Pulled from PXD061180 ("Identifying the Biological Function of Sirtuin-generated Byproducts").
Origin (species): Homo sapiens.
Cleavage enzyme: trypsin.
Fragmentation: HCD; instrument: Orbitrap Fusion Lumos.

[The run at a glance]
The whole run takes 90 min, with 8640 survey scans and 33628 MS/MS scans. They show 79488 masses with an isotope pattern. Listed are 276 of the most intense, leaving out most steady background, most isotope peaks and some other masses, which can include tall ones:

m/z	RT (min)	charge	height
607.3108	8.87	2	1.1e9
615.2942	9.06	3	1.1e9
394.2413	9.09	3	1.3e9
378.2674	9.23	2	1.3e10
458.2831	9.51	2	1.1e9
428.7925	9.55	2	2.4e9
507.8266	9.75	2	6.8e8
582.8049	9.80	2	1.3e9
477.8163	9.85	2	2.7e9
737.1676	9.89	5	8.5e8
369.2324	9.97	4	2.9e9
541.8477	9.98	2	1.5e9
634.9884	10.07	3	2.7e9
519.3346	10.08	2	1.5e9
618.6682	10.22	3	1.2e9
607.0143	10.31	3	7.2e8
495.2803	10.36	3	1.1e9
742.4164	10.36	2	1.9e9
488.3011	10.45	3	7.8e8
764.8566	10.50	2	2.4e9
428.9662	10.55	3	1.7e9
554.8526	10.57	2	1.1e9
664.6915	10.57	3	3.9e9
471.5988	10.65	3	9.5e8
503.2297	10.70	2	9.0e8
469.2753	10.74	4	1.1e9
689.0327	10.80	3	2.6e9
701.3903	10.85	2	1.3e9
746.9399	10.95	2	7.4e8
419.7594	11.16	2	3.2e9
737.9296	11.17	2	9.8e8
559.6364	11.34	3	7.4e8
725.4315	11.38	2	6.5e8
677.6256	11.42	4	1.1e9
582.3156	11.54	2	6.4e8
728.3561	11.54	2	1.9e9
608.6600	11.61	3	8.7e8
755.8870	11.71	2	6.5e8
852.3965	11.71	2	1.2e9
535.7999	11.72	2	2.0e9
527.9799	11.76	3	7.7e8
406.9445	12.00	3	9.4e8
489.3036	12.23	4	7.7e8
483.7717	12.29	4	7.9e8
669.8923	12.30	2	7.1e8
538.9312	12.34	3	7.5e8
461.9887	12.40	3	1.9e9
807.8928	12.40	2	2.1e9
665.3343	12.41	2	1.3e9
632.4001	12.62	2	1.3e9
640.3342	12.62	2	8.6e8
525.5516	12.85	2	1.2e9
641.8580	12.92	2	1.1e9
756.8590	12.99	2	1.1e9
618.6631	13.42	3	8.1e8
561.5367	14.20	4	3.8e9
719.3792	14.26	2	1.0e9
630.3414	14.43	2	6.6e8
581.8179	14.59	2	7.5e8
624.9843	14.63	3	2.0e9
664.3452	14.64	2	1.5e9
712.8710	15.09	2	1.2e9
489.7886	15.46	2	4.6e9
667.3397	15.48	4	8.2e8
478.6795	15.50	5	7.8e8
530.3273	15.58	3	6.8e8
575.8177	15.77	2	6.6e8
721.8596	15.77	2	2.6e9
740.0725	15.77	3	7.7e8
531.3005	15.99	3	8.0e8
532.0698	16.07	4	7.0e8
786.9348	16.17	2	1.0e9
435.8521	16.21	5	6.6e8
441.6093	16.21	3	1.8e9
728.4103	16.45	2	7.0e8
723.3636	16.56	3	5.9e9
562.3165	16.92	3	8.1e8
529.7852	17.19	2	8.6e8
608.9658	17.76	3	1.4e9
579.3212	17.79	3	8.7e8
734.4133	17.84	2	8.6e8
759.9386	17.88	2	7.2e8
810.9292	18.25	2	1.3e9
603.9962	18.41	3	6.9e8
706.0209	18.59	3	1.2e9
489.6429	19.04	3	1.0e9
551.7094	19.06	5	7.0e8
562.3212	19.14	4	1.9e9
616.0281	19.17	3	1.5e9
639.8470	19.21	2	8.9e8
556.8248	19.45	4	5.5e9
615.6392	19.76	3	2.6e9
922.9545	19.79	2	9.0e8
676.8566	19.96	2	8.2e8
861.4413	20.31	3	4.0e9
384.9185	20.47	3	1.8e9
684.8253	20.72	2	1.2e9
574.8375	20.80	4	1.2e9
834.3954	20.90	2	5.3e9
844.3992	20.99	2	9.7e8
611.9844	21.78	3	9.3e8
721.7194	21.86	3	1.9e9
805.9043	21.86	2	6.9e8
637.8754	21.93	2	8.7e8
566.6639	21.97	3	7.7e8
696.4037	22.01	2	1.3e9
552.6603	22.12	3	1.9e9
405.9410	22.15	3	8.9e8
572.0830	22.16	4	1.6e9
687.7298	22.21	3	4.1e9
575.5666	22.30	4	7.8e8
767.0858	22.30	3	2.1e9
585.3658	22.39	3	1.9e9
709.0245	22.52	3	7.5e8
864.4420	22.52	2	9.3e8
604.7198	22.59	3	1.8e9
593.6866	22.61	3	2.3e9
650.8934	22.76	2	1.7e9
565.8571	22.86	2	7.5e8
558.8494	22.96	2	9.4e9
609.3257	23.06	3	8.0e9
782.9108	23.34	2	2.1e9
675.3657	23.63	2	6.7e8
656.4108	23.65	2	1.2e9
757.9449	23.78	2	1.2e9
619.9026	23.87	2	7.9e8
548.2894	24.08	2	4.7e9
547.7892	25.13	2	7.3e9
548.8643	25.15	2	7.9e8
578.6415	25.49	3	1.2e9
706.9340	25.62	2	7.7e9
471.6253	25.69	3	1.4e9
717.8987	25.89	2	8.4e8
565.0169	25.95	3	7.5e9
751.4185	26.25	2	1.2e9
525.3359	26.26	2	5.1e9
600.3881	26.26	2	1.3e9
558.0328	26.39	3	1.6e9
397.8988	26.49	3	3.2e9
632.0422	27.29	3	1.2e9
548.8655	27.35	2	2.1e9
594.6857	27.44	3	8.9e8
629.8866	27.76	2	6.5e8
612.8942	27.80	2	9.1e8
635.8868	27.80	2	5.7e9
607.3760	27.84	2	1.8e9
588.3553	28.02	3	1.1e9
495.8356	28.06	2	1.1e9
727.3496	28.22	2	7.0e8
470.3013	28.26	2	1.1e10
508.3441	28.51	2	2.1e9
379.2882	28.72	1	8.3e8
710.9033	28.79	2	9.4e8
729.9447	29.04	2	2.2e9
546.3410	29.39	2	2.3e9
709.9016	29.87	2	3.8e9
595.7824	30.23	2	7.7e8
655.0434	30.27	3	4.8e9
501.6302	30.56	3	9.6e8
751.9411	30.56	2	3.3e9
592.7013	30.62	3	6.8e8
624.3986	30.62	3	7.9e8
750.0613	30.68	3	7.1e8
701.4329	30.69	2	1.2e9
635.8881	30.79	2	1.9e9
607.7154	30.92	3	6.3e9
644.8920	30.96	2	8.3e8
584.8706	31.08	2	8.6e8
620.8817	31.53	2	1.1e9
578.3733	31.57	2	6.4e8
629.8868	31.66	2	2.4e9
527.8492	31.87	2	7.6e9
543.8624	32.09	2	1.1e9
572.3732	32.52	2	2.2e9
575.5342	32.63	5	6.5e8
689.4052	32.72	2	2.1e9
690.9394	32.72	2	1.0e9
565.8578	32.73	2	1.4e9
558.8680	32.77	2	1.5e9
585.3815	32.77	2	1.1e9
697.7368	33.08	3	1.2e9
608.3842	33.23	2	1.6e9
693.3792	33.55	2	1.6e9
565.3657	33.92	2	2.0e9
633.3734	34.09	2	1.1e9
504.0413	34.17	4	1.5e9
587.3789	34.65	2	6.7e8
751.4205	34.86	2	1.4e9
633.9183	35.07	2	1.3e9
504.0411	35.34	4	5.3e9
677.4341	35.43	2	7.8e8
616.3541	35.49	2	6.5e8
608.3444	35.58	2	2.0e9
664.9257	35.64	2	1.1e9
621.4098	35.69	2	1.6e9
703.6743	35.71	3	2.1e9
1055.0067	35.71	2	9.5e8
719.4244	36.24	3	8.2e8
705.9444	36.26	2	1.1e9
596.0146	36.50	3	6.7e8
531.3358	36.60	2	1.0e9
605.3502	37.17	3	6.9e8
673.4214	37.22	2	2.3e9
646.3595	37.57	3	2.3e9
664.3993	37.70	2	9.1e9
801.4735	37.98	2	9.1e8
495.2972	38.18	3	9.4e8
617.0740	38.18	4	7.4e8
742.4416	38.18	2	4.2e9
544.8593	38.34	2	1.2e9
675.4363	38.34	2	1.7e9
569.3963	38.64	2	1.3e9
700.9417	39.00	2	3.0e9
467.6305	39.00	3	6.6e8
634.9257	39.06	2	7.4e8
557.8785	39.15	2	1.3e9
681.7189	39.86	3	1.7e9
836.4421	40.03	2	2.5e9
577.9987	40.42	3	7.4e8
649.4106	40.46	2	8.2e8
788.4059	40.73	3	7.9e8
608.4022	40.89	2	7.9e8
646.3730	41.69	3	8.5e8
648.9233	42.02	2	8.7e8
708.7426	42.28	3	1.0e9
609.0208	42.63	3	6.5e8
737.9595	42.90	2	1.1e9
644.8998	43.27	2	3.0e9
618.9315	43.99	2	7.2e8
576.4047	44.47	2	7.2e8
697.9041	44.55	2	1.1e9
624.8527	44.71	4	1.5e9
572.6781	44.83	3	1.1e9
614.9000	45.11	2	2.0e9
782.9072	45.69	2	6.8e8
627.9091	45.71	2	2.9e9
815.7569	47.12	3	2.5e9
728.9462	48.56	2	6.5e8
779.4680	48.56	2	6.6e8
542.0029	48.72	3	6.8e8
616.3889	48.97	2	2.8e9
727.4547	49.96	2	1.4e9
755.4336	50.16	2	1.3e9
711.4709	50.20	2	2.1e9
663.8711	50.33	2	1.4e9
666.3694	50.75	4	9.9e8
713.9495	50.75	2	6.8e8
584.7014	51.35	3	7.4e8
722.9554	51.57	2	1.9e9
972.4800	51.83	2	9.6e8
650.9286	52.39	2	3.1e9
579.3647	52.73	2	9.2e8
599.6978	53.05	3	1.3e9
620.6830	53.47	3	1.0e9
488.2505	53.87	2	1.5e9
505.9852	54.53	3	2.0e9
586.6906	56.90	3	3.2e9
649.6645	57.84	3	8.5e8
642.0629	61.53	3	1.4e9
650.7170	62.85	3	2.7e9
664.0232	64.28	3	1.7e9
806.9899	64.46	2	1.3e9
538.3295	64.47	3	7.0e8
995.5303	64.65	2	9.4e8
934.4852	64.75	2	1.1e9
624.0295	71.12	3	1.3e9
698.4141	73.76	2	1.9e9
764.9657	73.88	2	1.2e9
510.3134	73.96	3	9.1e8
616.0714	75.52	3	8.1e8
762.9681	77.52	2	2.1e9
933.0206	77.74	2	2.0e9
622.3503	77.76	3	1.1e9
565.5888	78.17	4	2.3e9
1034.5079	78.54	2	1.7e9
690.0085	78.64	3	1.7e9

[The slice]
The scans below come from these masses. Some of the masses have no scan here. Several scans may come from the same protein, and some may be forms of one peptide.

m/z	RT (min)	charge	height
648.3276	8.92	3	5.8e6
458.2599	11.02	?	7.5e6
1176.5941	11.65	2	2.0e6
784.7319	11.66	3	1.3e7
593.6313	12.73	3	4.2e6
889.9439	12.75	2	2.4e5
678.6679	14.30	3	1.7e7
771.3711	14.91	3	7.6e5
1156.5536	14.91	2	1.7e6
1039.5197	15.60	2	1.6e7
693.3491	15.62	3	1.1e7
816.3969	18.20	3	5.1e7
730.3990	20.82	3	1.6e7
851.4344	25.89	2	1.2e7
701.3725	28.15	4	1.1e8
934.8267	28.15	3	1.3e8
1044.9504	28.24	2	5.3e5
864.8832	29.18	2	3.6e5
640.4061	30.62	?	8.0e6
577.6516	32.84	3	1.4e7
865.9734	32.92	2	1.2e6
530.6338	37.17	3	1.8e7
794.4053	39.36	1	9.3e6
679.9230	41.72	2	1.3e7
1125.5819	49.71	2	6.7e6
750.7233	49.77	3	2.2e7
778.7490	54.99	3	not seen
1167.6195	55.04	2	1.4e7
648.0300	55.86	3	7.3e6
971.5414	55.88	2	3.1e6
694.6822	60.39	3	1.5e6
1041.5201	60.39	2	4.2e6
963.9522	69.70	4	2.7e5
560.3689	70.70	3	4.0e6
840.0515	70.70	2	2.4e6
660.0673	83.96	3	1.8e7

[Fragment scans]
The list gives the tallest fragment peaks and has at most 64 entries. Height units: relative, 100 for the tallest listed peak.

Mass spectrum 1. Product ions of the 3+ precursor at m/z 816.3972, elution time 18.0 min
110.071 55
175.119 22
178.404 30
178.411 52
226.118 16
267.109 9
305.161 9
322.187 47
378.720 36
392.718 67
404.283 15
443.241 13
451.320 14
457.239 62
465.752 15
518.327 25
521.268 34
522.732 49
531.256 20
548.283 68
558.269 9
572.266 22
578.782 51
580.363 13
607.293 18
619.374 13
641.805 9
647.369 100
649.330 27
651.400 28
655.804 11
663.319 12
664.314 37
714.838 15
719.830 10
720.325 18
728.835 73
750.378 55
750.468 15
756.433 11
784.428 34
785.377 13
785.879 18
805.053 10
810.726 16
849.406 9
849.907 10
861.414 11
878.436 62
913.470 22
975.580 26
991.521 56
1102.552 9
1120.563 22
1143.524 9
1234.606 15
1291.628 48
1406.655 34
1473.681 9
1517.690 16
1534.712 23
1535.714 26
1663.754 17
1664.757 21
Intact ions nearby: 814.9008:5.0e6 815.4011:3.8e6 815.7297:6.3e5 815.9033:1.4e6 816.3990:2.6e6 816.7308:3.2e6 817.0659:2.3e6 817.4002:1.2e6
ID: [TMTpro]-VNEHEQDGNELQTTPEFR
Certainty: 0.99
Identified fragments:
- 110.071: H immonium
- 175.119: y1
- 226.118: y3²⁺
- 267.109: internal EH
- 305.161: y2-NH3
- 322.187: y2
- 392.718: b4²⁺
- 404.283: b1
- 457.239: b5²⁺
- 518.327: b2
- 521.268: b6²⁺
- 531.256: y4-NH3
- 548.283: y4
- 578.782: b7²⁺
- 607.293: b8²⁺
- 619.374: a3
- 647.369: b3
- 649.330: y5
- 655.804: b9-NH3²⁺
- 664.314: b9²⁺
- 719.830: b10-H2O²⁺
- 720.325: b10-NH3²⁺
- 728.835: b10²⁺
- 750.378: y6
- 756.433: a4
- 784.428: b4
- 785.377: b11²⁺
- 785.879: b11²⁺ iso1
- 810.726: precursor-NH3³⁺
- 849.406: b12²⁺
- 849.907: b12²⁺ iso1
- 861.414: y7-NH3
- 878.436: y7
- 913.470: b5
- 991.521: y8
- 1102.552: y9-H2O
- 1120.563: y9
- 1234.606: y10
- 1291.628: y11
- 1406.655: y12
- 1517.690: y13-NH3
- 1534.712: y13
- 1535.714: y13 iso1
- 1663.754: y14
- 1664.757: y14 iso1

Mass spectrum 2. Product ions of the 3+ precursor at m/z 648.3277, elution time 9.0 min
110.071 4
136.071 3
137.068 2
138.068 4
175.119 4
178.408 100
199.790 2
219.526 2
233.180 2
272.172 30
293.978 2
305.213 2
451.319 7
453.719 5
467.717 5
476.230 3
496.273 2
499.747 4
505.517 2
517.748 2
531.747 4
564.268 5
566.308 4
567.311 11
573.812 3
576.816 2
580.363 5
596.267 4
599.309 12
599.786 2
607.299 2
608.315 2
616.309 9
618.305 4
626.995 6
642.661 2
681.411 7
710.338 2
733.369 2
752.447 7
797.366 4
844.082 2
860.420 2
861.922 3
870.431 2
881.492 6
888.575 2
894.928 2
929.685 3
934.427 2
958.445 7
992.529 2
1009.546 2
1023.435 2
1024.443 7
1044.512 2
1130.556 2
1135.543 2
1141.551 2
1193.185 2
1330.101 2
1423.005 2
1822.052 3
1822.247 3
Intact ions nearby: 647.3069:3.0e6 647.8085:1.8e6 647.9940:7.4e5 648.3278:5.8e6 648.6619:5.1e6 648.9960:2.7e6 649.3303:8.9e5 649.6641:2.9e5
ID: [TMTpro]-M[Oxidation]EESHQEATEK[TMTpro]
Certainty: 0.99
Identified fragments:
- 110.071: H immonium
- 305.213: whole tag
- 451.319: y1
- 467.717: b5²⁺
- 496.273: y6-H2O²⁺
- 531.747: b6²⁺
- 573.812: y7²⁺
- 580.363: y2
- 596.267: b7²⁺
- 608.315: y8-H2O²⁺
- 626.995: precursor-CH4SO³⁺
- 681.411: y3
- 710.338: b3
- 733.369: b4-CH4SO
- 752.447: y4
- 797.366: b4
- 870.431: b5-CH4SO
- 881.492: y5
- 934.427: b5
- 992.529: y6-NH3
- 1009.546: y6

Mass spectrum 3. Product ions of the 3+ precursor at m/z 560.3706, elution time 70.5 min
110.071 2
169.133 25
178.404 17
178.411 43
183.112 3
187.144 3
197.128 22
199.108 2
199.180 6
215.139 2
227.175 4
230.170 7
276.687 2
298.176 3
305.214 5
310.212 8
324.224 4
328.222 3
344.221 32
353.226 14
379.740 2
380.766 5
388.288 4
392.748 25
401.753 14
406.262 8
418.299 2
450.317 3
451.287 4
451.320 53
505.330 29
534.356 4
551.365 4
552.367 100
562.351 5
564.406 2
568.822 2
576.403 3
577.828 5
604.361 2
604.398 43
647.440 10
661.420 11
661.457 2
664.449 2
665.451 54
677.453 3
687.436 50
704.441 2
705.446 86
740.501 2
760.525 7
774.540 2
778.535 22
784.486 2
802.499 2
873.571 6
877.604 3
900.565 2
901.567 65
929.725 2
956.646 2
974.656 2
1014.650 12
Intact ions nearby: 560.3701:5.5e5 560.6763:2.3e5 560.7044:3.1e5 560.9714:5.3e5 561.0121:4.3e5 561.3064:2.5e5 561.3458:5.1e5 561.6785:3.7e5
ID: [TMTpro]-TVVTPVILTK[TMTpro]
Certainty: 0.99
Identified fragments:
- 169.133: internal PV-CO
- 187.144: internal LT-CO
- 197.128: internal PV
- 199.108: internal TP
- 199.180: internal IL-CO
- 215.139: internal LT
- 227.175: internal IL
- 276.687: y2²⁺
- 298.176: internal VTP
- 305.214: whole tag
- 310.212: internal PVI
- 324.224: y3-H2O²⁺
- 328.222: internal ILT
- 380.766: y4-H2O²⁺
- 406.262: b1
- 451.320: y1
- 505.330: b2
- 534.356: y2-H2O
- 552.367: y2
- 576.403: a3
- 604.398: b3
- 647.440: y3-H2O
- 665.451: y3
- 677.453: a4
- 687.436: b4-H2O
- 705.446: b4
- 760.525: y4-H2O
- 778.535: y4
- 784.486: b5-H2O
- 802.499: b5
- 873.571: a6
- 877.604: y5
- 901.567: b6
- 956.646: y6-H2O
- 974.656: y6
- 1014.650: b7

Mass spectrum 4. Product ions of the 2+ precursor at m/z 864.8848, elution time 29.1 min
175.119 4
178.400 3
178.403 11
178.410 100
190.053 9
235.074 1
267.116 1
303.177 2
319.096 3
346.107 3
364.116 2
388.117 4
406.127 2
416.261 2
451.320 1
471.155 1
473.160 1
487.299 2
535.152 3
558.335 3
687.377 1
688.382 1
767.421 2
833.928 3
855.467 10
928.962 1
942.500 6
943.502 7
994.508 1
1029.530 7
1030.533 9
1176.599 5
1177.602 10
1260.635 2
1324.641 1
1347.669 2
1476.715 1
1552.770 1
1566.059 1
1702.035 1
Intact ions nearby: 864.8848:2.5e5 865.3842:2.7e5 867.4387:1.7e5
ID: [Acetyl]-M[Oxidation]ESM[Oxidation]FSSPAEAALQR
Certainty: 0.99
Identified fragments:
- 175.119: y1
- 190.053: b1
- 303.177: y2
- 319.096: b2
- 346.107: internal ESM[Oxidation]-H2O
- 364.116: internal ESM[Oxidation]
- 388.117: b3-H2O
- 406.127: b3
- 416.261: y3
- 487.299: y4
- 535.152: b4-H2O
- 558.335: y5
- 687.377: y6
- 855.467: y8
- 942.500: y9
- 1029.530: y10
- 1176.599: y11

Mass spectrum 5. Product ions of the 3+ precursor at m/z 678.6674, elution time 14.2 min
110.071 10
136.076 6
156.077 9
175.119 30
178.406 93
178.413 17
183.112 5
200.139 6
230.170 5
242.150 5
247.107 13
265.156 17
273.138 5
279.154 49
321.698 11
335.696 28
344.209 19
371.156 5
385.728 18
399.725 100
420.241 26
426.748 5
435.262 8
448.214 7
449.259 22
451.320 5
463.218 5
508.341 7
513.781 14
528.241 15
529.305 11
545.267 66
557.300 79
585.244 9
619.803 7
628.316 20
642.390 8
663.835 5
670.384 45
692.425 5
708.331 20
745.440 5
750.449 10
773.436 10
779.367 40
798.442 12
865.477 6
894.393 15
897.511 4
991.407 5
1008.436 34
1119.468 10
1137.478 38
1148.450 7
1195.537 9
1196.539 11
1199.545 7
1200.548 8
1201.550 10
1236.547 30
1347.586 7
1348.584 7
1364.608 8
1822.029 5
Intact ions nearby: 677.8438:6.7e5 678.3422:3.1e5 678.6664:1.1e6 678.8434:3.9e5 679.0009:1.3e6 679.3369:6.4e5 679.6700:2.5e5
ID: [TMTpro]-DHLQVENDAYPGTDR
Certainty: 0.99
Identified fragments:
- 110.071: H immonium
- 136.076: Y immonium
- 175.119: y1
- 242.150: internal LQ
- 273.138: y5²⁺
- 279.154: b2²⁺
- 335.696: b3²⁺
- 371.156: internal PGTD
- 399.725: b4²⁺
- 420.241: b1
- 448.214: y4
- 449.259: b5²⁺
- 513.781: b6²⁺
- 528.241: y5-NH3
- 529.305: a2
- 545.267: y5
- 557.300: b2
- 619.803: b8-NH3²⁺
- 628.316: b8²⁺
- 642.390: a3
- 663.835: b9²⁺
- 670.384: b3
- 708.331: y6
- 779.367: y7
- 798.442: b4
- 894.393: y8
- 897.511: b5
- 991.407: y9-NH3
- 1008.436: y9
- 1119.468: y10-H2O
- 1137.478: y10
- 1236.547: y11
- 1347.586: y12-NH3
- 1348.584: y12-NH3 iso1
- 1364.608: y12

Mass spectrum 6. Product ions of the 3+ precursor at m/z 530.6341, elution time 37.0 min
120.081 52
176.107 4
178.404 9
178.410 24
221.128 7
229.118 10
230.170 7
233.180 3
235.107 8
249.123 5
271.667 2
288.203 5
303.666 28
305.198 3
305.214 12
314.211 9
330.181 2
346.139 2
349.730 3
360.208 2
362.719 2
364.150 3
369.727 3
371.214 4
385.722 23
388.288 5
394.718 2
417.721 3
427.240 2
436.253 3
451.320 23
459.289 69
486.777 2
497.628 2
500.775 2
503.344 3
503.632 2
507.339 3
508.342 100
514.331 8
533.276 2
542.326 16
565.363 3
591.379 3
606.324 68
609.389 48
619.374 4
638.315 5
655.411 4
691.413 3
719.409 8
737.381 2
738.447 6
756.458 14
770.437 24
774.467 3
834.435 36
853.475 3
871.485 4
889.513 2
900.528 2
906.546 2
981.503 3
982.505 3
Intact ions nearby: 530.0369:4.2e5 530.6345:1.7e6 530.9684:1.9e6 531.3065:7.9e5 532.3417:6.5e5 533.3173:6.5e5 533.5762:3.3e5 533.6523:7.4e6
ID: [TMTpro]-PGM[Oxidation]LDFTGK[TMTpro]
Certainty: 0.98
Identified fragments:
- 120.081: F immonium
- 221.128: internal FT-CO
- 229.118: internal LD
- 249.123: internal FT
- 305.198: y3²⁺
- 305.214: whole tag
- 346.139: internal DFT-H2O
- 364.150: internal DFT
- 369.727: y4-H2O²⁺
- 427.240: y5-H2O²⁺
- 451.320: y1
- 459.289: b2
- 508.342: y2
- 542.326: b3-CH4SO
- 591.379: y3-H2O
- 606.324: b3
- 609.389: y3
- 655.411: b4-CH4SO
- 691.413: a4
- 719.409: b4
- 738.447: y4-H2O
- 756.458: y4
- 770.437: b5-CH4SO
- 834.435: b5
- 853.475: y5-H2O
- 871.485: y5
- 981.503: b6
- 982.505: b6 iso1

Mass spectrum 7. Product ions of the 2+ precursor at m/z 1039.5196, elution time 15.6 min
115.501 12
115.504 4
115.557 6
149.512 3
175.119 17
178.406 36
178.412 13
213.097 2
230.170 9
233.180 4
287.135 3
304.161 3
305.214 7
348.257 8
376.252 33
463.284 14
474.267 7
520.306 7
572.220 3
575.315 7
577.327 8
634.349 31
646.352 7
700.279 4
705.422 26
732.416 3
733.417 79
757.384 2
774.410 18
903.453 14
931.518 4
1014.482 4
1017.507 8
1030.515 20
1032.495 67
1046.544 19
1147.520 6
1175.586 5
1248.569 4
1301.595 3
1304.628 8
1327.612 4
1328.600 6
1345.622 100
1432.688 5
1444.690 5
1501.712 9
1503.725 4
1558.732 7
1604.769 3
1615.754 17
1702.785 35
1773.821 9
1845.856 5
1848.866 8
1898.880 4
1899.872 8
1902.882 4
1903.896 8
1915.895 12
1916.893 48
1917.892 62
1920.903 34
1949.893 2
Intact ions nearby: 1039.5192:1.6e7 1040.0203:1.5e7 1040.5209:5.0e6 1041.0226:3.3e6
ID: [TMTpro]-ASGGGVPTDEEQATGLER
Certainty: 0.99
Identified fragments:
- 175.119: y1
- 287.135: y2-NH3
- 304.161: y2
- 305.214: whole tag
- 348.257: a1
- 376.252: b1
- 463.284: b2
- 474.267: y4
- 520.306: b3
- 572.220: internal PTDEE
- 575.315: y5
- 577.327: b4
- 634.349: b5
- 646.352: y6
- 700.279: internal PTDEEQ
- 705.422: a6
- 733.417: b6
- 757.384: y7-NH3
- 774.410: y7
- 903.453: y8
- 931.518: b8
- 1014.482: y9-H2O
- 1030.515: precursor-H2O²⁺
- 1032.495: y9
- 1046.544: b9
- 1147.520: y10
- 1175.586: b10
- 1248.569: y11
- 1304.628: b11
- 1327.612: y12-H2O
- 1328.600: y12-NH3
- 1345.622: y12
- 1432.688: b12
- 1444.690: y13
- 1501.712: y14
- 1503.725: b13
- 1558.732: y15
- 1604.769: b14
- 1615.754: y16
- 1702.785: y17

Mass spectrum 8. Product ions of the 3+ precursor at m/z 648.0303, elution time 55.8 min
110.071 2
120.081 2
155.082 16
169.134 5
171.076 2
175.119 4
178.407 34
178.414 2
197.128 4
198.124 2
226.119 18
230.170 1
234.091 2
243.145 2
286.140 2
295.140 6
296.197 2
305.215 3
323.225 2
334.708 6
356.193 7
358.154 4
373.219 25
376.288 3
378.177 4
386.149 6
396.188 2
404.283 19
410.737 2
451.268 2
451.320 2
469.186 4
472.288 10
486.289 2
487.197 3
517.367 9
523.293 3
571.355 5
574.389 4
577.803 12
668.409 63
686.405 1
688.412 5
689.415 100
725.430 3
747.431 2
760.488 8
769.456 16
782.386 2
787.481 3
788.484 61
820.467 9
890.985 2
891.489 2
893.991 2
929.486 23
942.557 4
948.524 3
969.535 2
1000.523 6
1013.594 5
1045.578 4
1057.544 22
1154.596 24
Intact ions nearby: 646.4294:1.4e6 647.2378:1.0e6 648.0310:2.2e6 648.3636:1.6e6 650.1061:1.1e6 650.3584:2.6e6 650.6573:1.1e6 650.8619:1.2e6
ID: [TMTpro]-VLGDVPGAC[Carbamidomethyl]TPVVPTR
Certainty: 0.99
Identified fragments:
- 155.082: internal PG
- 169.134: internal VP-CO
- 175.119: y1
- 197.128: internal VP
- 226.119: internal PGA
- 286.140: internal LGD
- 296.197: internal PVV
- 305.215: whole tag
- 334.708: y6²⁺
- 356.193: y3-NH3
- 373.219: y3
- 376.288: a1
- 386.149: internal PGAC[Carbamidomethyl]
- 404.283: b1
- 472.288: y4
- 487.197: internal PGAC[Carbamidomethyl]T
- 517.367: b2
- 571.355: y5
- 574.389: b3
- 577.803: y11²⁺
- 668.409: y6
- 689.415: b4
- 760.488: a5
- 769.456: y7
- 788.484: b5
- 929.486: y8
- 942.557: b7
- 1000.523: y9
- 1013.594: b8
- 1057.544: y10
- 1154.596: y11

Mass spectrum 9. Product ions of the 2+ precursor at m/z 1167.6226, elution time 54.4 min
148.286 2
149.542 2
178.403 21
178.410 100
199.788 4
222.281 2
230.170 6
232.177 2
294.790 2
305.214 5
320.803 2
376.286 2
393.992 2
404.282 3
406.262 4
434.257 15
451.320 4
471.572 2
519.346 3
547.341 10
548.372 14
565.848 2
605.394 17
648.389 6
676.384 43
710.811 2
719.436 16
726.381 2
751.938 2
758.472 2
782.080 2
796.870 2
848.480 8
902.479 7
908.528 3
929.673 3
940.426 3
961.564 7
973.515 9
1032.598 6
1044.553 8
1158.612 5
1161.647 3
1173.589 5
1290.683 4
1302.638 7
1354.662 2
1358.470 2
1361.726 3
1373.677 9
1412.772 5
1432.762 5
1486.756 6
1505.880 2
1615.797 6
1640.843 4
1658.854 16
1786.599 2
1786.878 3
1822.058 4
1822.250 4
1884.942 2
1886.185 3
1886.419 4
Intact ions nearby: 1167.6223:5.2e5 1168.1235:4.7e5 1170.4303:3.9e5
ID: [TMTpro]-ELEPEAAEEALENGPK[TMTpro]
Certainty: 0.99
Identified fragments:
- 305.214: whole tag
- 406.262: a1
- 434.257: b1
- 451.320: y1
- 519.346: a2
- 547.341: b2
- 548.372: y2
- 605.394: y3
- 648.389: a3
- 676.384: b3
- 719.436: y4
- 848.480: y5
- 902.479: b5
- 961.564: y6
- 973.515: b6
- 1032.598: y7
- 1044.553: b7
- 1158.612: precursor-H2O²⁺
- 1161.647: y8
- 1173.589: b8
- 1290.683: y9
- 1302.638: b9
- 1361.726: y10
- 1373.677: b10
- 1432.762: y11
- 1486.756: b11
- 1615.797: b12
- 1640.843: y13-H2O
- 1658.854: y13
- 1786.878: b14

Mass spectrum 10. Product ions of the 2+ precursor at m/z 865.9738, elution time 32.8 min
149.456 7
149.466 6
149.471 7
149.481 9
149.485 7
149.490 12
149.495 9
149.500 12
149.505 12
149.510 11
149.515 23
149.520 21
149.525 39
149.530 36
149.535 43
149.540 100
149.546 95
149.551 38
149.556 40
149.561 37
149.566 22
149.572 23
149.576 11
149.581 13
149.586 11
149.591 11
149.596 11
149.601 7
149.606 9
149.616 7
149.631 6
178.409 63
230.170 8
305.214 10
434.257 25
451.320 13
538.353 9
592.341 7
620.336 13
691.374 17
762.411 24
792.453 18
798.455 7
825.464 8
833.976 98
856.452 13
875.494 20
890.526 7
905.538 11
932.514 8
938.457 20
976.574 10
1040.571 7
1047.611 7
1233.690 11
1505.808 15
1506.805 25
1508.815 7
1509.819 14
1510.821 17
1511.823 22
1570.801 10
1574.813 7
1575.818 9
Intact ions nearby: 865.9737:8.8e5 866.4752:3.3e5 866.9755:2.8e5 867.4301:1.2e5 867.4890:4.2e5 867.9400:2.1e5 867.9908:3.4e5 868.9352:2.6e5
ID: [TMTpro]-EWAALGNM[Oxidation]SK[TMTpro]
Certainty: 0.90
Identified fragments:
- 305.214: whole tag
- 434.257: b1
- 451.320: y1
- 538.353: y2
- 592.341: a2
- 620.336: b2
- 691.374: b3
- 762.411: b4
- 792.453: y5-CH4SO
- 833.976: precursor-CH4SO²⁺
- 856.452: y5
- 875.494: b5
- 905.538: y6-CH4SO
- 932.514: b6
- 976.574: y7-CH4SO
- 1040.571: y7
- 1047.611: y8-CH4SO
- 1233.690: y9-CH4SO

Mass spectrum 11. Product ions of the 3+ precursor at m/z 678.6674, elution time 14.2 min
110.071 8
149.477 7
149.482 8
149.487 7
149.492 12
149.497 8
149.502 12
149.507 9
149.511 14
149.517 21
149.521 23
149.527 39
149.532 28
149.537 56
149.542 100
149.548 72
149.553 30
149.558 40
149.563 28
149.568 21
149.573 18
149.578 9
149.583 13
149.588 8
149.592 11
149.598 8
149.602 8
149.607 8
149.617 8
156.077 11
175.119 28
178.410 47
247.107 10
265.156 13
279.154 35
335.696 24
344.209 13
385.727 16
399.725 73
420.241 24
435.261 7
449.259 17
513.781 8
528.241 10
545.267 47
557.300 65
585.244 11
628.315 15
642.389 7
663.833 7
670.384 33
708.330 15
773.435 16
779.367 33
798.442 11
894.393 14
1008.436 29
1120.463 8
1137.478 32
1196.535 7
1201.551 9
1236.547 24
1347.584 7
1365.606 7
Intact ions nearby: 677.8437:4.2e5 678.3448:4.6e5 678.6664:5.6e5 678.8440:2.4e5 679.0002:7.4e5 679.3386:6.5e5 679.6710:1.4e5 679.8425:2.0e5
Same precursor as scan 5 and at about the same time. The peaks in common include scan 5's y1, y5, y6, y7, y8, y9, y10 and y11.
ID: [TMTpro]-DHLQVENDAYPGTDR
Certainty: 0.99
Identified fragments:
- 110.071: H immonium
- 175.119: y1
- 279.154: b2²⁺
- 335.696: b3²⁺
- 399.725: b4²⁺
- 420.241: b1
- 449.259: b5²⁺
- 513.781: b6²⁺
- 528.241: y5-NH3
- 545.267: y5
- 557.300: b2
- 628.315: b8²⁺
- 642.389: a3
- 663.833: b9²⁺
- 670.384: b3
- 708.330: y6
- 779.367: y7
- 798.442: b4
- 894.393: y8
- 1008.436: y9
- 1120.463: y10-NH3
- 1137.478: y10
- 1236.547: y11
- 1347.584: y12-NH3

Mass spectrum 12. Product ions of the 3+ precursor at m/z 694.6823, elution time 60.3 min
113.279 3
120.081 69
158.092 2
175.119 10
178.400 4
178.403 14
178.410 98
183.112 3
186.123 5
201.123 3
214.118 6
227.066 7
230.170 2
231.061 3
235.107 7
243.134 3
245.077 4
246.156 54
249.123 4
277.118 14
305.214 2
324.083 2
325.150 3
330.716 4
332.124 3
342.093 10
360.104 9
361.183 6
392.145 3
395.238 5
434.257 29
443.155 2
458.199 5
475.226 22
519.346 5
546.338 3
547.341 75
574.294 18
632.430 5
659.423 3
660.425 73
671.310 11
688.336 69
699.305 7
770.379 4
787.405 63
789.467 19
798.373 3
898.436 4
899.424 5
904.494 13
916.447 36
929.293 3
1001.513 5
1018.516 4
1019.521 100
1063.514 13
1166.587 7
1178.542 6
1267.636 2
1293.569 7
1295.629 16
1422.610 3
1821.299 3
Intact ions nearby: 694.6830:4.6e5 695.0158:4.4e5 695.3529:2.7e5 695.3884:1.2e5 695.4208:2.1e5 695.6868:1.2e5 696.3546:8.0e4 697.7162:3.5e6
ID: [TMTpro]-ELIEDDFEVNVNDAR
Certainty: 0.99
Identified fragments:
- 120.081: F immonium
- 158.092: y1-NH3
- 175.119: y1
- 186.123: internal VN-CO
- 214.118: internal VN
- 227.066: internal ED-H2O
- 231.061: internal DD
- 243.134: internal IE
- 245.077: internal ED
- 246.156: y2
- 249.123: internal FE-CO
- 277.118: internal FE
- 305.214: whole tag
- 342.093: internal EDD-H2O
- 360.104: internal EDD
- 361.183: y3
- 392.145: internal DFE
- 434.257: b1
- 458.199: y4-NH3
- 475.226: y4
- 519.346: a2
- 547.341: b2
- 574.294: y5
- 632.430: a3
- 660.425: b3
- 671.310: y6-NH3
- 688.336: y6
- 770.379: y7-NH3
- 787.405: y7
- 789.467: b4
- 898.436: y8-H2O
- 899.424: y8-NH3
- 904.494: b5
- 916.447: y8
- 1001.513: b6-H2O
- 1019.521: b6
- 1063.514: y9
- 1166.587: b7
- 1178.542: y10
- 1267.636: a8
- 1293.569: y11
- 1295.629: b8
- 1422.610: y12

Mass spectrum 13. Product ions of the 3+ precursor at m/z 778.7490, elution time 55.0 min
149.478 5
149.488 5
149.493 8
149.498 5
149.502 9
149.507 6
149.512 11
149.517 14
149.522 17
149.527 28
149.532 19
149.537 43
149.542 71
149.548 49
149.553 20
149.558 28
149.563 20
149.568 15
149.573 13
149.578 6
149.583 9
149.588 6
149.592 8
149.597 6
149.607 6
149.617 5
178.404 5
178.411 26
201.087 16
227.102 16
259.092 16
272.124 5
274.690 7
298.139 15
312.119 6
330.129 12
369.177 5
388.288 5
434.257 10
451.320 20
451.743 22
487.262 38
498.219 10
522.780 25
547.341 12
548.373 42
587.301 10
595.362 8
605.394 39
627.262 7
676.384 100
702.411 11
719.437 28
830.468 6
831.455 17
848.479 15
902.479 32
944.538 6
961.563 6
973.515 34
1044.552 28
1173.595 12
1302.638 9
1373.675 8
The same neutral mass as scan 9, at another charge. Recurring here: scan 9's b9, b10, y1, y2, y3, y4, y5 and y6.
ID: [TMTpro]-ELEPEAAEEALENGPK[TMTpro]
Certainty: 0.99
Identified fragments:
- 272.124: internal EAA
- 274.690: y2²⁺
- 298.139: internal PEA
- 312.119: internal AEE-H2O
- 330.129: internal AEE
- 369.177: internal PEAA
- 434.257: b1
- 451.320: y1
- 498.219: internal PEAAE
- 547.341: b2
- 548.373: y2
- 605.394: y3
- 627.262: internal PEAAEE
- 676.384: b3
- 702.411: y4-NH3
- 719.437: y4
- 830.468: y5-H2O
- 831.455: y5-NH3
- 848.479: y5
- 902.479: b5
- 944.538: y6-NH3
- 961.563: y6
- 973.515: b6
- 1044.552: b7
- 1173.595: b8
- 1302.638: b9
- 1373.675: b10

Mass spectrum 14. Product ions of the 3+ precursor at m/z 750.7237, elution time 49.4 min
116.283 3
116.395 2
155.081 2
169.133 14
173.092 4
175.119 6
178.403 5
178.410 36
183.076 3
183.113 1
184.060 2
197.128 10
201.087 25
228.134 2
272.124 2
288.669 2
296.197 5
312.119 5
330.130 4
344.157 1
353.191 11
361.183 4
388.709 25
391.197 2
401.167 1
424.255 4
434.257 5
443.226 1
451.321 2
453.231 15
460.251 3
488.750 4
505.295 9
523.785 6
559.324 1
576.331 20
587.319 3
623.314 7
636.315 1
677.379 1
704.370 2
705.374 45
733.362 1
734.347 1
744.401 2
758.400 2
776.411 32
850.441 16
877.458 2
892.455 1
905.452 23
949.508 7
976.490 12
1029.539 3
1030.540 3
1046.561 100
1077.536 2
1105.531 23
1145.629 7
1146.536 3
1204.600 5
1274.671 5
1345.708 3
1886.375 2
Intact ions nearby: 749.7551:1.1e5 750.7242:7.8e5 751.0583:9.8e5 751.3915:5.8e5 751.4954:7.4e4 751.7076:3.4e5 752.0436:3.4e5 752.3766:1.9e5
ID: [TMTpro]-EAAEAEAEVPVVQYVGER
Certainty: 0.99
Identified fragments:
- 169.133: internal VP-CO
- 173.092: internal AE-CO
- 175.119: y1
- 183.076: internal AE-H2O
- 197.128: internal VP
- 201.087: internal AE
- 228.134: internal VQ
- 272.124: internal AAE
- 296.197: internal VPV
- 312.119: internal EAE-H2O
- 330.130: internal EAE
- 344.157: y3-NH3
- 361.183: y3
- 391.197: internal VQY
- 401.167: internal AEAE
- 424.255: internal PVVQ
- 434.257: b1
- 443.226: y4-NH3
- 460.251: y4
- 505.295: b2
- 523.785: y9²⁺
- 576.331: b3
- 587.319: internal PVVQY
- 623.314: y5
- 677.379: a4
- 705.374: b4
- 733.362: y6-H2O
- 734.347: y6-NH3
- 758.400: b5-H2O
- 776.411: b5
- 850.441: y7
- 877.458: a6
- 905.452: b6
- 949.508: y8
- 976.490: b7
- 1029.539: y9-NH3
- 1030.540: y9-NH3 iso1
- 1046.561: y9
- 1077.536: a8
- 1105.531: b8
- 1145.629: y10
- 1204.600: b9
- 1274.671: y11
- 1345.708: y12

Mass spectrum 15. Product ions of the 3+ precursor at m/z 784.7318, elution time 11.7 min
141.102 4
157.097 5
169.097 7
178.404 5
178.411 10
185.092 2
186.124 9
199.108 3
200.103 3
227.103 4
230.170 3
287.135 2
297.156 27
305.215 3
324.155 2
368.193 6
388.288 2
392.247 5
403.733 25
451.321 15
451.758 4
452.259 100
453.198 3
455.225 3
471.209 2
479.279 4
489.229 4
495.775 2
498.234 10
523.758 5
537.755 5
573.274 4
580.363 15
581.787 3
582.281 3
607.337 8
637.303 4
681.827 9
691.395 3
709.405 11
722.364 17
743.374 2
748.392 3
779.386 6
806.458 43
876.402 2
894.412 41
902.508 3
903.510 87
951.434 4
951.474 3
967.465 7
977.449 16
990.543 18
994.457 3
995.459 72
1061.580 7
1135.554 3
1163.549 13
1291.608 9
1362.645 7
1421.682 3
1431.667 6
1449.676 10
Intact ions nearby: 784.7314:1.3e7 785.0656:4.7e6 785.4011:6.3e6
ID: [TMTpro]-SSQDGDTPAQASPPEEK[TMTpro]
Certainty: 0.99
Identified fragments:
- 141.102: internal PA-CO
- 157.097: internal SP-CO
- 169.097: internal PA
- 185.092: internal SP
- 199.108: internal TP
- 200.103: internal AQ
- 227.103: internal PE
- 287.135: internal QAS
- 297.156: internal PAQ
- 305.215: whole tag
- 324.155: internal PPE
- 368.193: internal PAQA
- 392.247: b1
- 403.733: y4²⁺
- 451.321: y1
- 452.259: y5²⁺
- 453.198: internal PPEE
- 455.225: internal PAQAS
- 479.279: b2
- 495.775: y6²⁺
- 580.363: y2
- 607.337: b3
- 691.395: y3-H2O
- 709.405: y3
- 722.364: b4
- 779.386: b5
- 806.458: y4
- 876.402: b6-H2O
- 894.412: b6
- 903.510: y5
- 967.465: a7
- 977.449: b7-H2O
- 990.543: y6
- 995.459: b7
- 1061.580: y7
- 1135.554: a9
- 1163.549: b9
- 1291.608: b10
- 1362.645: b11
- 1421.682: a12
- 1431.667: b12-H2O
- 1449.676: b12

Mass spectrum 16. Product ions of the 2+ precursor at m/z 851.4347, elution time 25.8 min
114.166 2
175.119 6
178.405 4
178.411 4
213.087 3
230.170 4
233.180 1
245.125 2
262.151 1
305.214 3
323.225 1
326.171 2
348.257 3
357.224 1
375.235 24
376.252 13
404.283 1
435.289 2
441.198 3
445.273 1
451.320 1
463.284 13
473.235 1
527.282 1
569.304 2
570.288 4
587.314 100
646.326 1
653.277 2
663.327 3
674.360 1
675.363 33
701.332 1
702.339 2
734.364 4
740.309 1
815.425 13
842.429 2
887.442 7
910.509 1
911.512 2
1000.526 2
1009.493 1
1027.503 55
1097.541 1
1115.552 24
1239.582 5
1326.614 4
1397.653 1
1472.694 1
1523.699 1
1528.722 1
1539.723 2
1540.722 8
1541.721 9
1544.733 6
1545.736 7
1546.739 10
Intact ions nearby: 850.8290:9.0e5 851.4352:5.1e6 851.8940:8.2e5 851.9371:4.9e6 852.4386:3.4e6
ID: [TMTpro]-ASPDPDLDPDLSR
Certainty: 0.99
Identified fragments:
- 175.119: y1
- 213.087: internal PD
- 245.125: y2-NH3
- 262.151: y2
- 305.214: whole tag
- 326.171: internal PDL
- 348.257: a1
- 357.224: y3-H2O
- 375.235: y3
- 376.252: b1
- 435.289: a2
- 441.198: internal DPDL
- 445.273: b2-H2O
- 463.284: b2
- 473.235: y4-NH3
- 569.304: y5-H2O
- 570.288: y5-NH3
- 587.314: y5
- 653.277: internal PDPDLD
- 675.363: b4
- 702.339: y6
- 815.425: y7
- 842.429: precursor-H2O²⁺
- 887.442: b6
- 1000.526: b7
- 1009.493: y9-H2O
- 1027.503: y9
- 1097.541: b8-H2O
- 1115.552: b8
- 1239.582: y11
- 1326.614: y12

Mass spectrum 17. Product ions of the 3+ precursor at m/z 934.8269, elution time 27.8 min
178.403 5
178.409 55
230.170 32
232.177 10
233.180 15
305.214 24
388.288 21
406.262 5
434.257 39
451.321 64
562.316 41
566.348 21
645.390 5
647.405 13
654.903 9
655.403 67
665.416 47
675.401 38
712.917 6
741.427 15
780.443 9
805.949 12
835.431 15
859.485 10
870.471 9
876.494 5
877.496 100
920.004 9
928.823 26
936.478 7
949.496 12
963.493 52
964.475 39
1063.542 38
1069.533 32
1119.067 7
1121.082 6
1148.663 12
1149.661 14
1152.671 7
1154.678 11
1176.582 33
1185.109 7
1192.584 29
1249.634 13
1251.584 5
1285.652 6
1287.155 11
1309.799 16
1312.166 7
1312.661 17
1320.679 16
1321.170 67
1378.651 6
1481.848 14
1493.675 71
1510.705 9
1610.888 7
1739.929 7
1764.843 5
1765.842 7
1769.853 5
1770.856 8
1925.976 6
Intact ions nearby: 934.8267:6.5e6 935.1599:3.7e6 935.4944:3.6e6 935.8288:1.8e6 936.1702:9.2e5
ID: [TMTpro]-EQIC[Carbamidomethyl]EVEEGDK[TMTpro]PDVDK[TMTpro]
Certainty: 0.99
Identified fragments:
- 305.214: whole tag
- 406.262: a1
- 434.257: b1
- 451.321: y1
- 562.316: b2
- 566.348: y2
- 645.390: internal DK[TMTpro]P
- 647.405: a3
- 655.403: y6²⁺
- 665.416: y3
- 675.401: b3
- 712.917: y7²⁺
- 741.427: y8²⁺
- 780.443: y4
- 805.949: y9²⁺
- 835.431: b4
- 859.485: y5-H2O
- 870.471: y10²⁺
- 877.496: y5
- 920.004: y11²⁺
- 928.823: precursor-H2O³⁺
- 936.478: a5
- 963.493: b11²⁺
- 964.475: b5
- 1063.542: b6
- 1069.533: b13²⁺
- 1119.067: b14²⁺
- 1121.082: y14²⁺
- 1176.582: b15²⁺
- 1185.109: y15²⁺
- 1192.584: b7
- 1309.799: y6
- 1378.651: b9
- 1481.848: y8
- 1493.675: b10
- 1610.888: y9
- 1739.929: y10
- 1925.976: b11

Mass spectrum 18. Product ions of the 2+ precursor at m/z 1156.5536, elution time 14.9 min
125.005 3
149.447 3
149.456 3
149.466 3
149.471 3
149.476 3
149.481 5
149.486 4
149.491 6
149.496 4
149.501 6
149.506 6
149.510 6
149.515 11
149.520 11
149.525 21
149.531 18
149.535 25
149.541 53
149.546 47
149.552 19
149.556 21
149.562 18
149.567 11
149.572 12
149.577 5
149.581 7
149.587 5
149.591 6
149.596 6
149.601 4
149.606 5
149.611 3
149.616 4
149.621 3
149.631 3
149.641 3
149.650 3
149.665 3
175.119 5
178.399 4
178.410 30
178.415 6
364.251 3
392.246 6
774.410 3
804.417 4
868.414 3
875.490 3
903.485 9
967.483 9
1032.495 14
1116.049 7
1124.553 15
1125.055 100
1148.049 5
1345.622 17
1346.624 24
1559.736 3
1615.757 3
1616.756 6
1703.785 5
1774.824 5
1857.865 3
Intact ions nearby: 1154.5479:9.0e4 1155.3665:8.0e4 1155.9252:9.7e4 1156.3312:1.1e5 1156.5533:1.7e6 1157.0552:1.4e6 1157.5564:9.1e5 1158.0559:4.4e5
Relative to scan 7, this peptide measures about 234.07 Da heavier. Shared peaks include scan 7's y1, y7, y9, y12 and y16. Moved by the same mass: scan 7's b5 to 868.414 (b7 here), b6 to 967.483 (b8 here).
ID: [TMTpro]-SM[Oxidation]ASGGGVPTDEEQATGLER
Certainty: 0.90
Identified fragments:
- 175.119: y1
- 364.251: a1
- 392.246: b1
- 774.410: y7
- 804.417: b7-CH4SO
- 868.414: b7
- 903.485: b8-CH4SO
- 967.483: b8
- 1032.495: y9
- 1124.553: precursor-CH4SO²⁺
- 1148.049: precursor-NH3²⁺
- 1345.622: y12
- 1346.624: y12 iso1
- 1615.757: y16

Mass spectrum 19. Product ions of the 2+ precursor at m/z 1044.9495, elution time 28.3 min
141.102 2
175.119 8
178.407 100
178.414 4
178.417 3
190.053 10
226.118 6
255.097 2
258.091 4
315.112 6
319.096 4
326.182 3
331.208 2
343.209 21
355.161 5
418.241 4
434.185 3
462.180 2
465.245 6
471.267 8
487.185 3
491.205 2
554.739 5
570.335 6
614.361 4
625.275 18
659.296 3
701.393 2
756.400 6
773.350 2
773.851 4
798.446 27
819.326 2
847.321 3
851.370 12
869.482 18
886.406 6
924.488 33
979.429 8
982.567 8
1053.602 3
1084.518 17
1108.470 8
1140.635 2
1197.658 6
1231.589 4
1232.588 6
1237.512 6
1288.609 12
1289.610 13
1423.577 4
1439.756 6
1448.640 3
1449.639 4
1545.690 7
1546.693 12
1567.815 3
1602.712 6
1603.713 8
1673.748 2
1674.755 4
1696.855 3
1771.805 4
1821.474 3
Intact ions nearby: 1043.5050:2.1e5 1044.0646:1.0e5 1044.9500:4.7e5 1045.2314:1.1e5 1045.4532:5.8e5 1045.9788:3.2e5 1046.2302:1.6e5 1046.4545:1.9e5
ID: [Acetyl]-M[Oxidation]EPAGPC[Carbamidomethyl]GFC[Carbamidomethyl]PAGEVQPAR
Certainty: 0.99
Identified fragments:
- 175.119: y1
- 190.053: b1
- 226.118: internal PAG
- 255.097: b2-CH4SO
- 315.112: internal GPC[Carbamidomethyl]
- 319.096: b2
- 326.182: y3-NH3
- 343.209: y3
- 355.161: internal EPAG
- 462.180: internal PC[Carbamidomethyl]GF
- 471.267: y4
- 487.185: b4
- 570.335: y5
- 756.400: y7
- 773.350: y14²⁺
- 924.488: y9
- 1084.518: y10
- 1231.589: y11
- 1232.588: y11 iso1
- 1288.609: y12
- 1289.610: y12 iso1
- 1448.640: y13
- 1449.639: y13 iso1
- 1545.690: y14
- 1546.693: y14 iso1
- 1602.712: y15
- 1603.713: y15 iso1
- 1673.748: y16
- 1674.755: y16 iso1

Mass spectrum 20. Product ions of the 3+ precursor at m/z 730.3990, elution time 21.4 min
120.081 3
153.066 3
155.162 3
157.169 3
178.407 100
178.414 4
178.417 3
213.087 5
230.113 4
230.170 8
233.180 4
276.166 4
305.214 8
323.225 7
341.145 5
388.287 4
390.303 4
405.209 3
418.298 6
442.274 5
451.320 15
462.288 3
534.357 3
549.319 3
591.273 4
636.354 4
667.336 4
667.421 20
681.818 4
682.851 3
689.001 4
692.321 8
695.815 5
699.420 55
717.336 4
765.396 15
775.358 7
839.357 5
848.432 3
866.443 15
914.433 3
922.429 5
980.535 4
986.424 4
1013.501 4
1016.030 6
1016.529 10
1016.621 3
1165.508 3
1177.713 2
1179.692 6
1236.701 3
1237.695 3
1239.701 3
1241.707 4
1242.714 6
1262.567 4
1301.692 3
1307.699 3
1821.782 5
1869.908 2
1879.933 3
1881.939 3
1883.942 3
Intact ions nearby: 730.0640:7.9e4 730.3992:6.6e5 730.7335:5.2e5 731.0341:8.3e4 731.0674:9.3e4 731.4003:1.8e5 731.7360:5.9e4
ID: none found

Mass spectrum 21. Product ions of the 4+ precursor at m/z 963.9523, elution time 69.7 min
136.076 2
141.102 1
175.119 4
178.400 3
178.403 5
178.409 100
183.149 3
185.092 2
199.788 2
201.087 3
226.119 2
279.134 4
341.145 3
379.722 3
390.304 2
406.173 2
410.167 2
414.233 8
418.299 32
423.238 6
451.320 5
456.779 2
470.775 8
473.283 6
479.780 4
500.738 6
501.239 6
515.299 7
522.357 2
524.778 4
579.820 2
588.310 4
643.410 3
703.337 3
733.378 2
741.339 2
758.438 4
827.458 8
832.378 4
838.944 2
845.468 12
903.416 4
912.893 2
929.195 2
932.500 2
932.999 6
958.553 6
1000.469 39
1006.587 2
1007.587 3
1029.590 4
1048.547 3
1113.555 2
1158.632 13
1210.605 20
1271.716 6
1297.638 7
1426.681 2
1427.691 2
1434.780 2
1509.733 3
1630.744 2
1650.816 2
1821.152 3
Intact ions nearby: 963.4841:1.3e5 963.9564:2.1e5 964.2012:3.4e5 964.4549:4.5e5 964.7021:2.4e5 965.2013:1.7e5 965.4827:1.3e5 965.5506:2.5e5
ID: [TMTpro]-IPQDSIAEIYNQC[Carbamidomethyl]EEQGM[Oxidation]ESPLPAEDDNAIR
Certainty: 0.99
Identified fragments:
- 136.076: Y immonium
- 175.119: y1
- 185.092: internal SP
- 201.087: internal AE
- 226.119: internal PQ
- 341.145: internal PQD
- 390.304: a1
- 406.173: internal YNQ
- 418.299: b1
- 473.283: y4
- 500.738: y9²⁺
- 501.239: y9²⁺ iso1
- 588.310: y5
- 643.410: b3
- 703.337: y6
- 758.438: b4
- 827.458: b5-H2O
- 832.378: y7
- 845.468: b5
- 903.416: y8
- 958.553: b6
- 1000.469: y9
- 1029.590: b7
- 1113.555: y10
- 1158.632: b8
- 1210.605: y11
- 1271.716: b9
- 1297.638: y12
- 1426.681: y13
- 1427.691: y13 iso1
- 1434.780: b10
- 1630.744: y15

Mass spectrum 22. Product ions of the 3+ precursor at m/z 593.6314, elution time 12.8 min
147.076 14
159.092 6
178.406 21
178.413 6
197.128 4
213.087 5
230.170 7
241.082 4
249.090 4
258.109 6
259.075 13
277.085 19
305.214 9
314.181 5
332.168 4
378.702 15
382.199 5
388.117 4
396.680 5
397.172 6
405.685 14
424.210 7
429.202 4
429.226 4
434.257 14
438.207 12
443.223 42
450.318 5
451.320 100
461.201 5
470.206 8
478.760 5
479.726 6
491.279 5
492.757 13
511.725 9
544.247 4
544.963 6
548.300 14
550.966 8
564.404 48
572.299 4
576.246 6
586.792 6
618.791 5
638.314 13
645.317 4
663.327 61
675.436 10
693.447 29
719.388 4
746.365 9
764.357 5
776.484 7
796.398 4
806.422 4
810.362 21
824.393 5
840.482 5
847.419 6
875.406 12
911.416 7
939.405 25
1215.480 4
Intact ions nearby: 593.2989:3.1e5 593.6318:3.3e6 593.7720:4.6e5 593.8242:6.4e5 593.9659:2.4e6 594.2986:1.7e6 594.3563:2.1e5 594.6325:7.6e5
ID: [TMTpro]-ENDM[Oxidation]EM[Oxidation]EIK[TMTpro]
Certainty: 0.99
Identified fragments:
- 249.090: internal M[Oxidation]E-CO
- 259.075: internal M[Oxidation]E-H2O
- 277.085: internal M[Oxidation]E
- 305.214: whole tag
- 434.257: b1
- 451.320: y1
- 548.300: b2
- 564.404: y2
- 572.299: precursor-CH4SO³⁺
- 645.317: b3-H2O
- 663.327: b3
- 675.436: y3-H2O
- 693.447: y3
- 746.365: b4-CH4SO
- 776.484: y4-CH4SO
- 810.362: b4
- 840.482: y4
- 875.406: b5-CH4SO
- 911.416: a5
- 939.405: b5
- 1215.480: b7

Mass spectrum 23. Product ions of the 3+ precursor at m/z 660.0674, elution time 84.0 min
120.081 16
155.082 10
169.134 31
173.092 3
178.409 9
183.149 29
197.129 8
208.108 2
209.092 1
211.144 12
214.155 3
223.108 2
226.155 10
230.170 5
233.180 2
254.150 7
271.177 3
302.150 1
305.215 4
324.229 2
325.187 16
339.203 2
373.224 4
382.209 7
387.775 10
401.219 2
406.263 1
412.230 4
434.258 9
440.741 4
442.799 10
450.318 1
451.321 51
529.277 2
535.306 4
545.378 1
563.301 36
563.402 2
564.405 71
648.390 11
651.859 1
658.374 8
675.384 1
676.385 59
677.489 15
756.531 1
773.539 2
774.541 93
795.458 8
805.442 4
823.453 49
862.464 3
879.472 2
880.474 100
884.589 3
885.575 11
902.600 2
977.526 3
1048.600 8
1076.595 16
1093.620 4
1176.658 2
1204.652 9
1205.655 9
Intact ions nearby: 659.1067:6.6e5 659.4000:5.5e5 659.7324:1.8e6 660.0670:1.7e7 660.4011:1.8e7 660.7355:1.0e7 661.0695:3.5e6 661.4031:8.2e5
ID: [TMTpro]-EEIFGPVQPILK[TMTpro]
Certainty: 0.99
Identified fragments:
- 120.081: F immonium
- 155.082: internal GP
- 169.134: internal PV-CO
- 183.149: internal PI-CO
- 197.129: internal PV
- 211.144: internal PI
- 254.150: internal GPV
- 302.150: internal FGP
- 305.215: whole tag
- 324.229: internal PIL
- 325.187: internal PVQ
- 339.203: internal QPI
- 382.209: internal GPVQ
- 387.775: y4²⁺
- 401.219: internal FGPV
- 406.263: a1
- 434.258: b1
- 451.321: y1
- 535.306: a2
- 563.301: b2
- 564.405: y2
- 648.390: a3
- 658.374: b3-H2O
- 676.385: b3
- 677.489: y3
- 756.531: y4-H2O
- 774.541: y4
- 795.458: a4
- 805.442: b4-H2O
- 823.453: b4
- 862.464: b5-H2O
- 880.474: b5
- 885.575: y5-NH3
- 902.600: y5
- 977.526: b6
- 1048.600: a7
- 1076.595: b7
- 1176.658: a8
- 1204.652: b8
- 1205.655: b8 iso1

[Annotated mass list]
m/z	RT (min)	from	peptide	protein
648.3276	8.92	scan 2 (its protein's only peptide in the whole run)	[TMTpro]-M[Oxidation]EESHQEATEK[TMTpro]	NSMCE4A (rests on one peptide)
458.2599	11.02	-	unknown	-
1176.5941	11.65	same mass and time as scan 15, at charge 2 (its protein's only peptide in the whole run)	[TMTpro]-SSQDGDTPAQASPPEEK[TMTpro]	ARHGAP27 (rests on one peptide)
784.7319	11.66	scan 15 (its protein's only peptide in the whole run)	[TMTpro]-SSQDGDTPAQASPPEEK[TMTpro]	ARHGAP27 (rests on one peptide)
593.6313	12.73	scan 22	[TMTpro]-ENDM[Oxidation]EM[Oxidation]EIK[TMTpro]	ESF1
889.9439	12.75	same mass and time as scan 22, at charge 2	[TMTpro]-ENDM[Oxidation]EM[Oxidation]EIK[TMTpro]	ESF1
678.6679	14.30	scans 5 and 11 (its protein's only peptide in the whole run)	[TMTpro]-DHLQVENDAYPGTDR	AGGF1 (rests on one peptide)
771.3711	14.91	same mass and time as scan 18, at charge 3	[TMTpro]-SM[Oxidation]ASGGGVPTDEEQATGLER	COX5B
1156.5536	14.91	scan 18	[TMTpro]-SM[Oxidation]ASGGGVPTDEEQATGLER	COX5B
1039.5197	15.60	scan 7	[TMTpro]-ASGGGVPTDEEQATGLER	COX5B
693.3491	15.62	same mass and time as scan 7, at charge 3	[TMTpro]-ASGGGVPTDEEQATGLER	COX5B
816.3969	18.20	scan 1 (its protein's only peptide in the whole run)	[TMTpro]-VNEHEQDGNELQTTPEFR	CUSTOS (rests on one peptide)
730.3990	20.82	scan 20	unknown	-
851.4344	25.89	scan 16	[TMTpro]-ASPDPDLDPDLSR	DPH2
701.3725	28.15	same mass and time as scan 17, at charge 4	[TMTpro]-EQIC[Carbamidomethyl]EVEEGDK[TMTpro]PDVDK[TMTpro]	ALDH1A3
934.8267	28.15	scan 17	[TMTpro]-EQIC[Carbamidomethyl]EVEEGDK[TMTpro]PDVDK[TMTpro]	ALDH1A3
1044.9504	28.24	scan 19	[Acetyl]-M[Oxidation]EPAGPC[Carbamidomethyl]GFC[Carbamidomethyl]PAGEVQPAR	ZNHIT2
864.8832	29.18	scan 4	[Acetyl]-M[Oxidation]ESM[Oxidation]FSSPAEAALQR	DPH2
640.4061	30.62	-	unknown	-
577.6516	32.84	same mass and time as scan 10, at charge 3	[TMTpro]-EWAALGNM[Oxidation]SK[TMTpro]	ACBD3
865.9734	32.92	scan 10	[TMTpro]-EWAALGNM[Oxidation]SK[TMTpro]	ACBD3
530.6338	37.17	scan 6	[TMTpro]-PGM[Oxidation]LDFTGK[TMTpro]	DBI
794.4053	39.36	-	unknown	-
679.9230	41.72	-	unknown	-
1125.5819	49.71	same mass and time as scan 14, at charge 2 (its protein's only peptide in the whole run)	[TMTpro]-EAAEAEAEVPVVQYVGER	RCC1L (rests on one peptide)
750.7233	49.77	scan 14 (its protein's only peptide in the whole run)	[TMTpro]-EAAEAEAEVPVVQYVGER	RCC1L (rests on one peptide)
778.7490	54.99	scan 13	[TMTpro]-ELEPEAAEEALENGPK[TMTpro]	ACBD3
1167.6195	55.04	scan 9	[TMTpro]-ELEPEAAEEALENGPK[TMTpro]	ACBD3
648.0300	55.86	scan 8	[TMTpro]-VLGDVPGAC[Carbamidomethyl]TPVVPTR	ZNHIT2
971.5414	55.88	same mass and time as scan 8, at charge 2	[TMTpro]-VLGDVPGAC[Carbamidomethyl]TPVVPTR	ZNHIT2
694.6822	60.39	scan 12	[TMTpro]-ELIEDDFEVNVNDAR	ESF1
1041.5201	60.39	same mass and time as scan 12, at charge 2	[TMTpro]-ELIEDDFEVNVNDAR	ESF1
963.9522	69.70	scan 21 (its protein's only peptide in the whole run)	[TMTpro]-IPQDSIAEIYNQC[Carbamidomethyl]EEQGM[Oxidation]ESPLPAEDDNAIR	NUP107 (rests on one peptide)
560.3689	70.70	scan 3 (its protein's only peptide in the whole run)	[TMTpro]-TVVTPVILTK[TMTpro]	ADGRA3 (rests on one peptide)
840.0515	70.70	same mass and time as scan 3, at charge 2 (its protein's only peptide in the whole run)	[TMTpro]-TVVTPVILTK[TMTpro]	ADGRA3 (rests on one peptide)
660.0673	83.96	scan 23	[TMTpro]-EEIFGPVQPILK[TMTpro]	ALDH1A3

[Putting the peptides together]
- Scans 4 and 16: 2 peptides of 2-(3-amino-3-carboxypropyl)histidine synthase subunit 2 (DPH2, Q9BQC3). These scans cover residues 1-15 and 224-236 of its 489 residues.
- Scans 7 and 18: 2 peptides of Cytochrome c oxidase subunit 5B, mitochondrial (COX5B, P10606). These scans cover residues 30-49 of its 129 residues.
- Scans 8 and 19: 2 peptides of Zinc finger HIT domain-containing protein 2 (ZNHIT2, Q9UHR6). These scans cover residues 1-19 and 180-195 of its 403 residues.
- Scans 9, 10 and 13: 2 peptides of Golgi resident protein GCP60 (ACBD3, Q9H3P7). These scans cover residues 145-154 and 348-363 of its 528 residues.
- Scans 12 and 22: 2 peptides of ESF1 homolog (ESF1, Q9H501). These scans cover residues 598-606 and 747-761 of its 851 residues.
- Scans 17 and 23: 2 peptides of Retinaldehyde dehydrogenase 3 (ALDH1A3, P47895). These scans cover residues 58-73 and 410-421 of its 512 residues.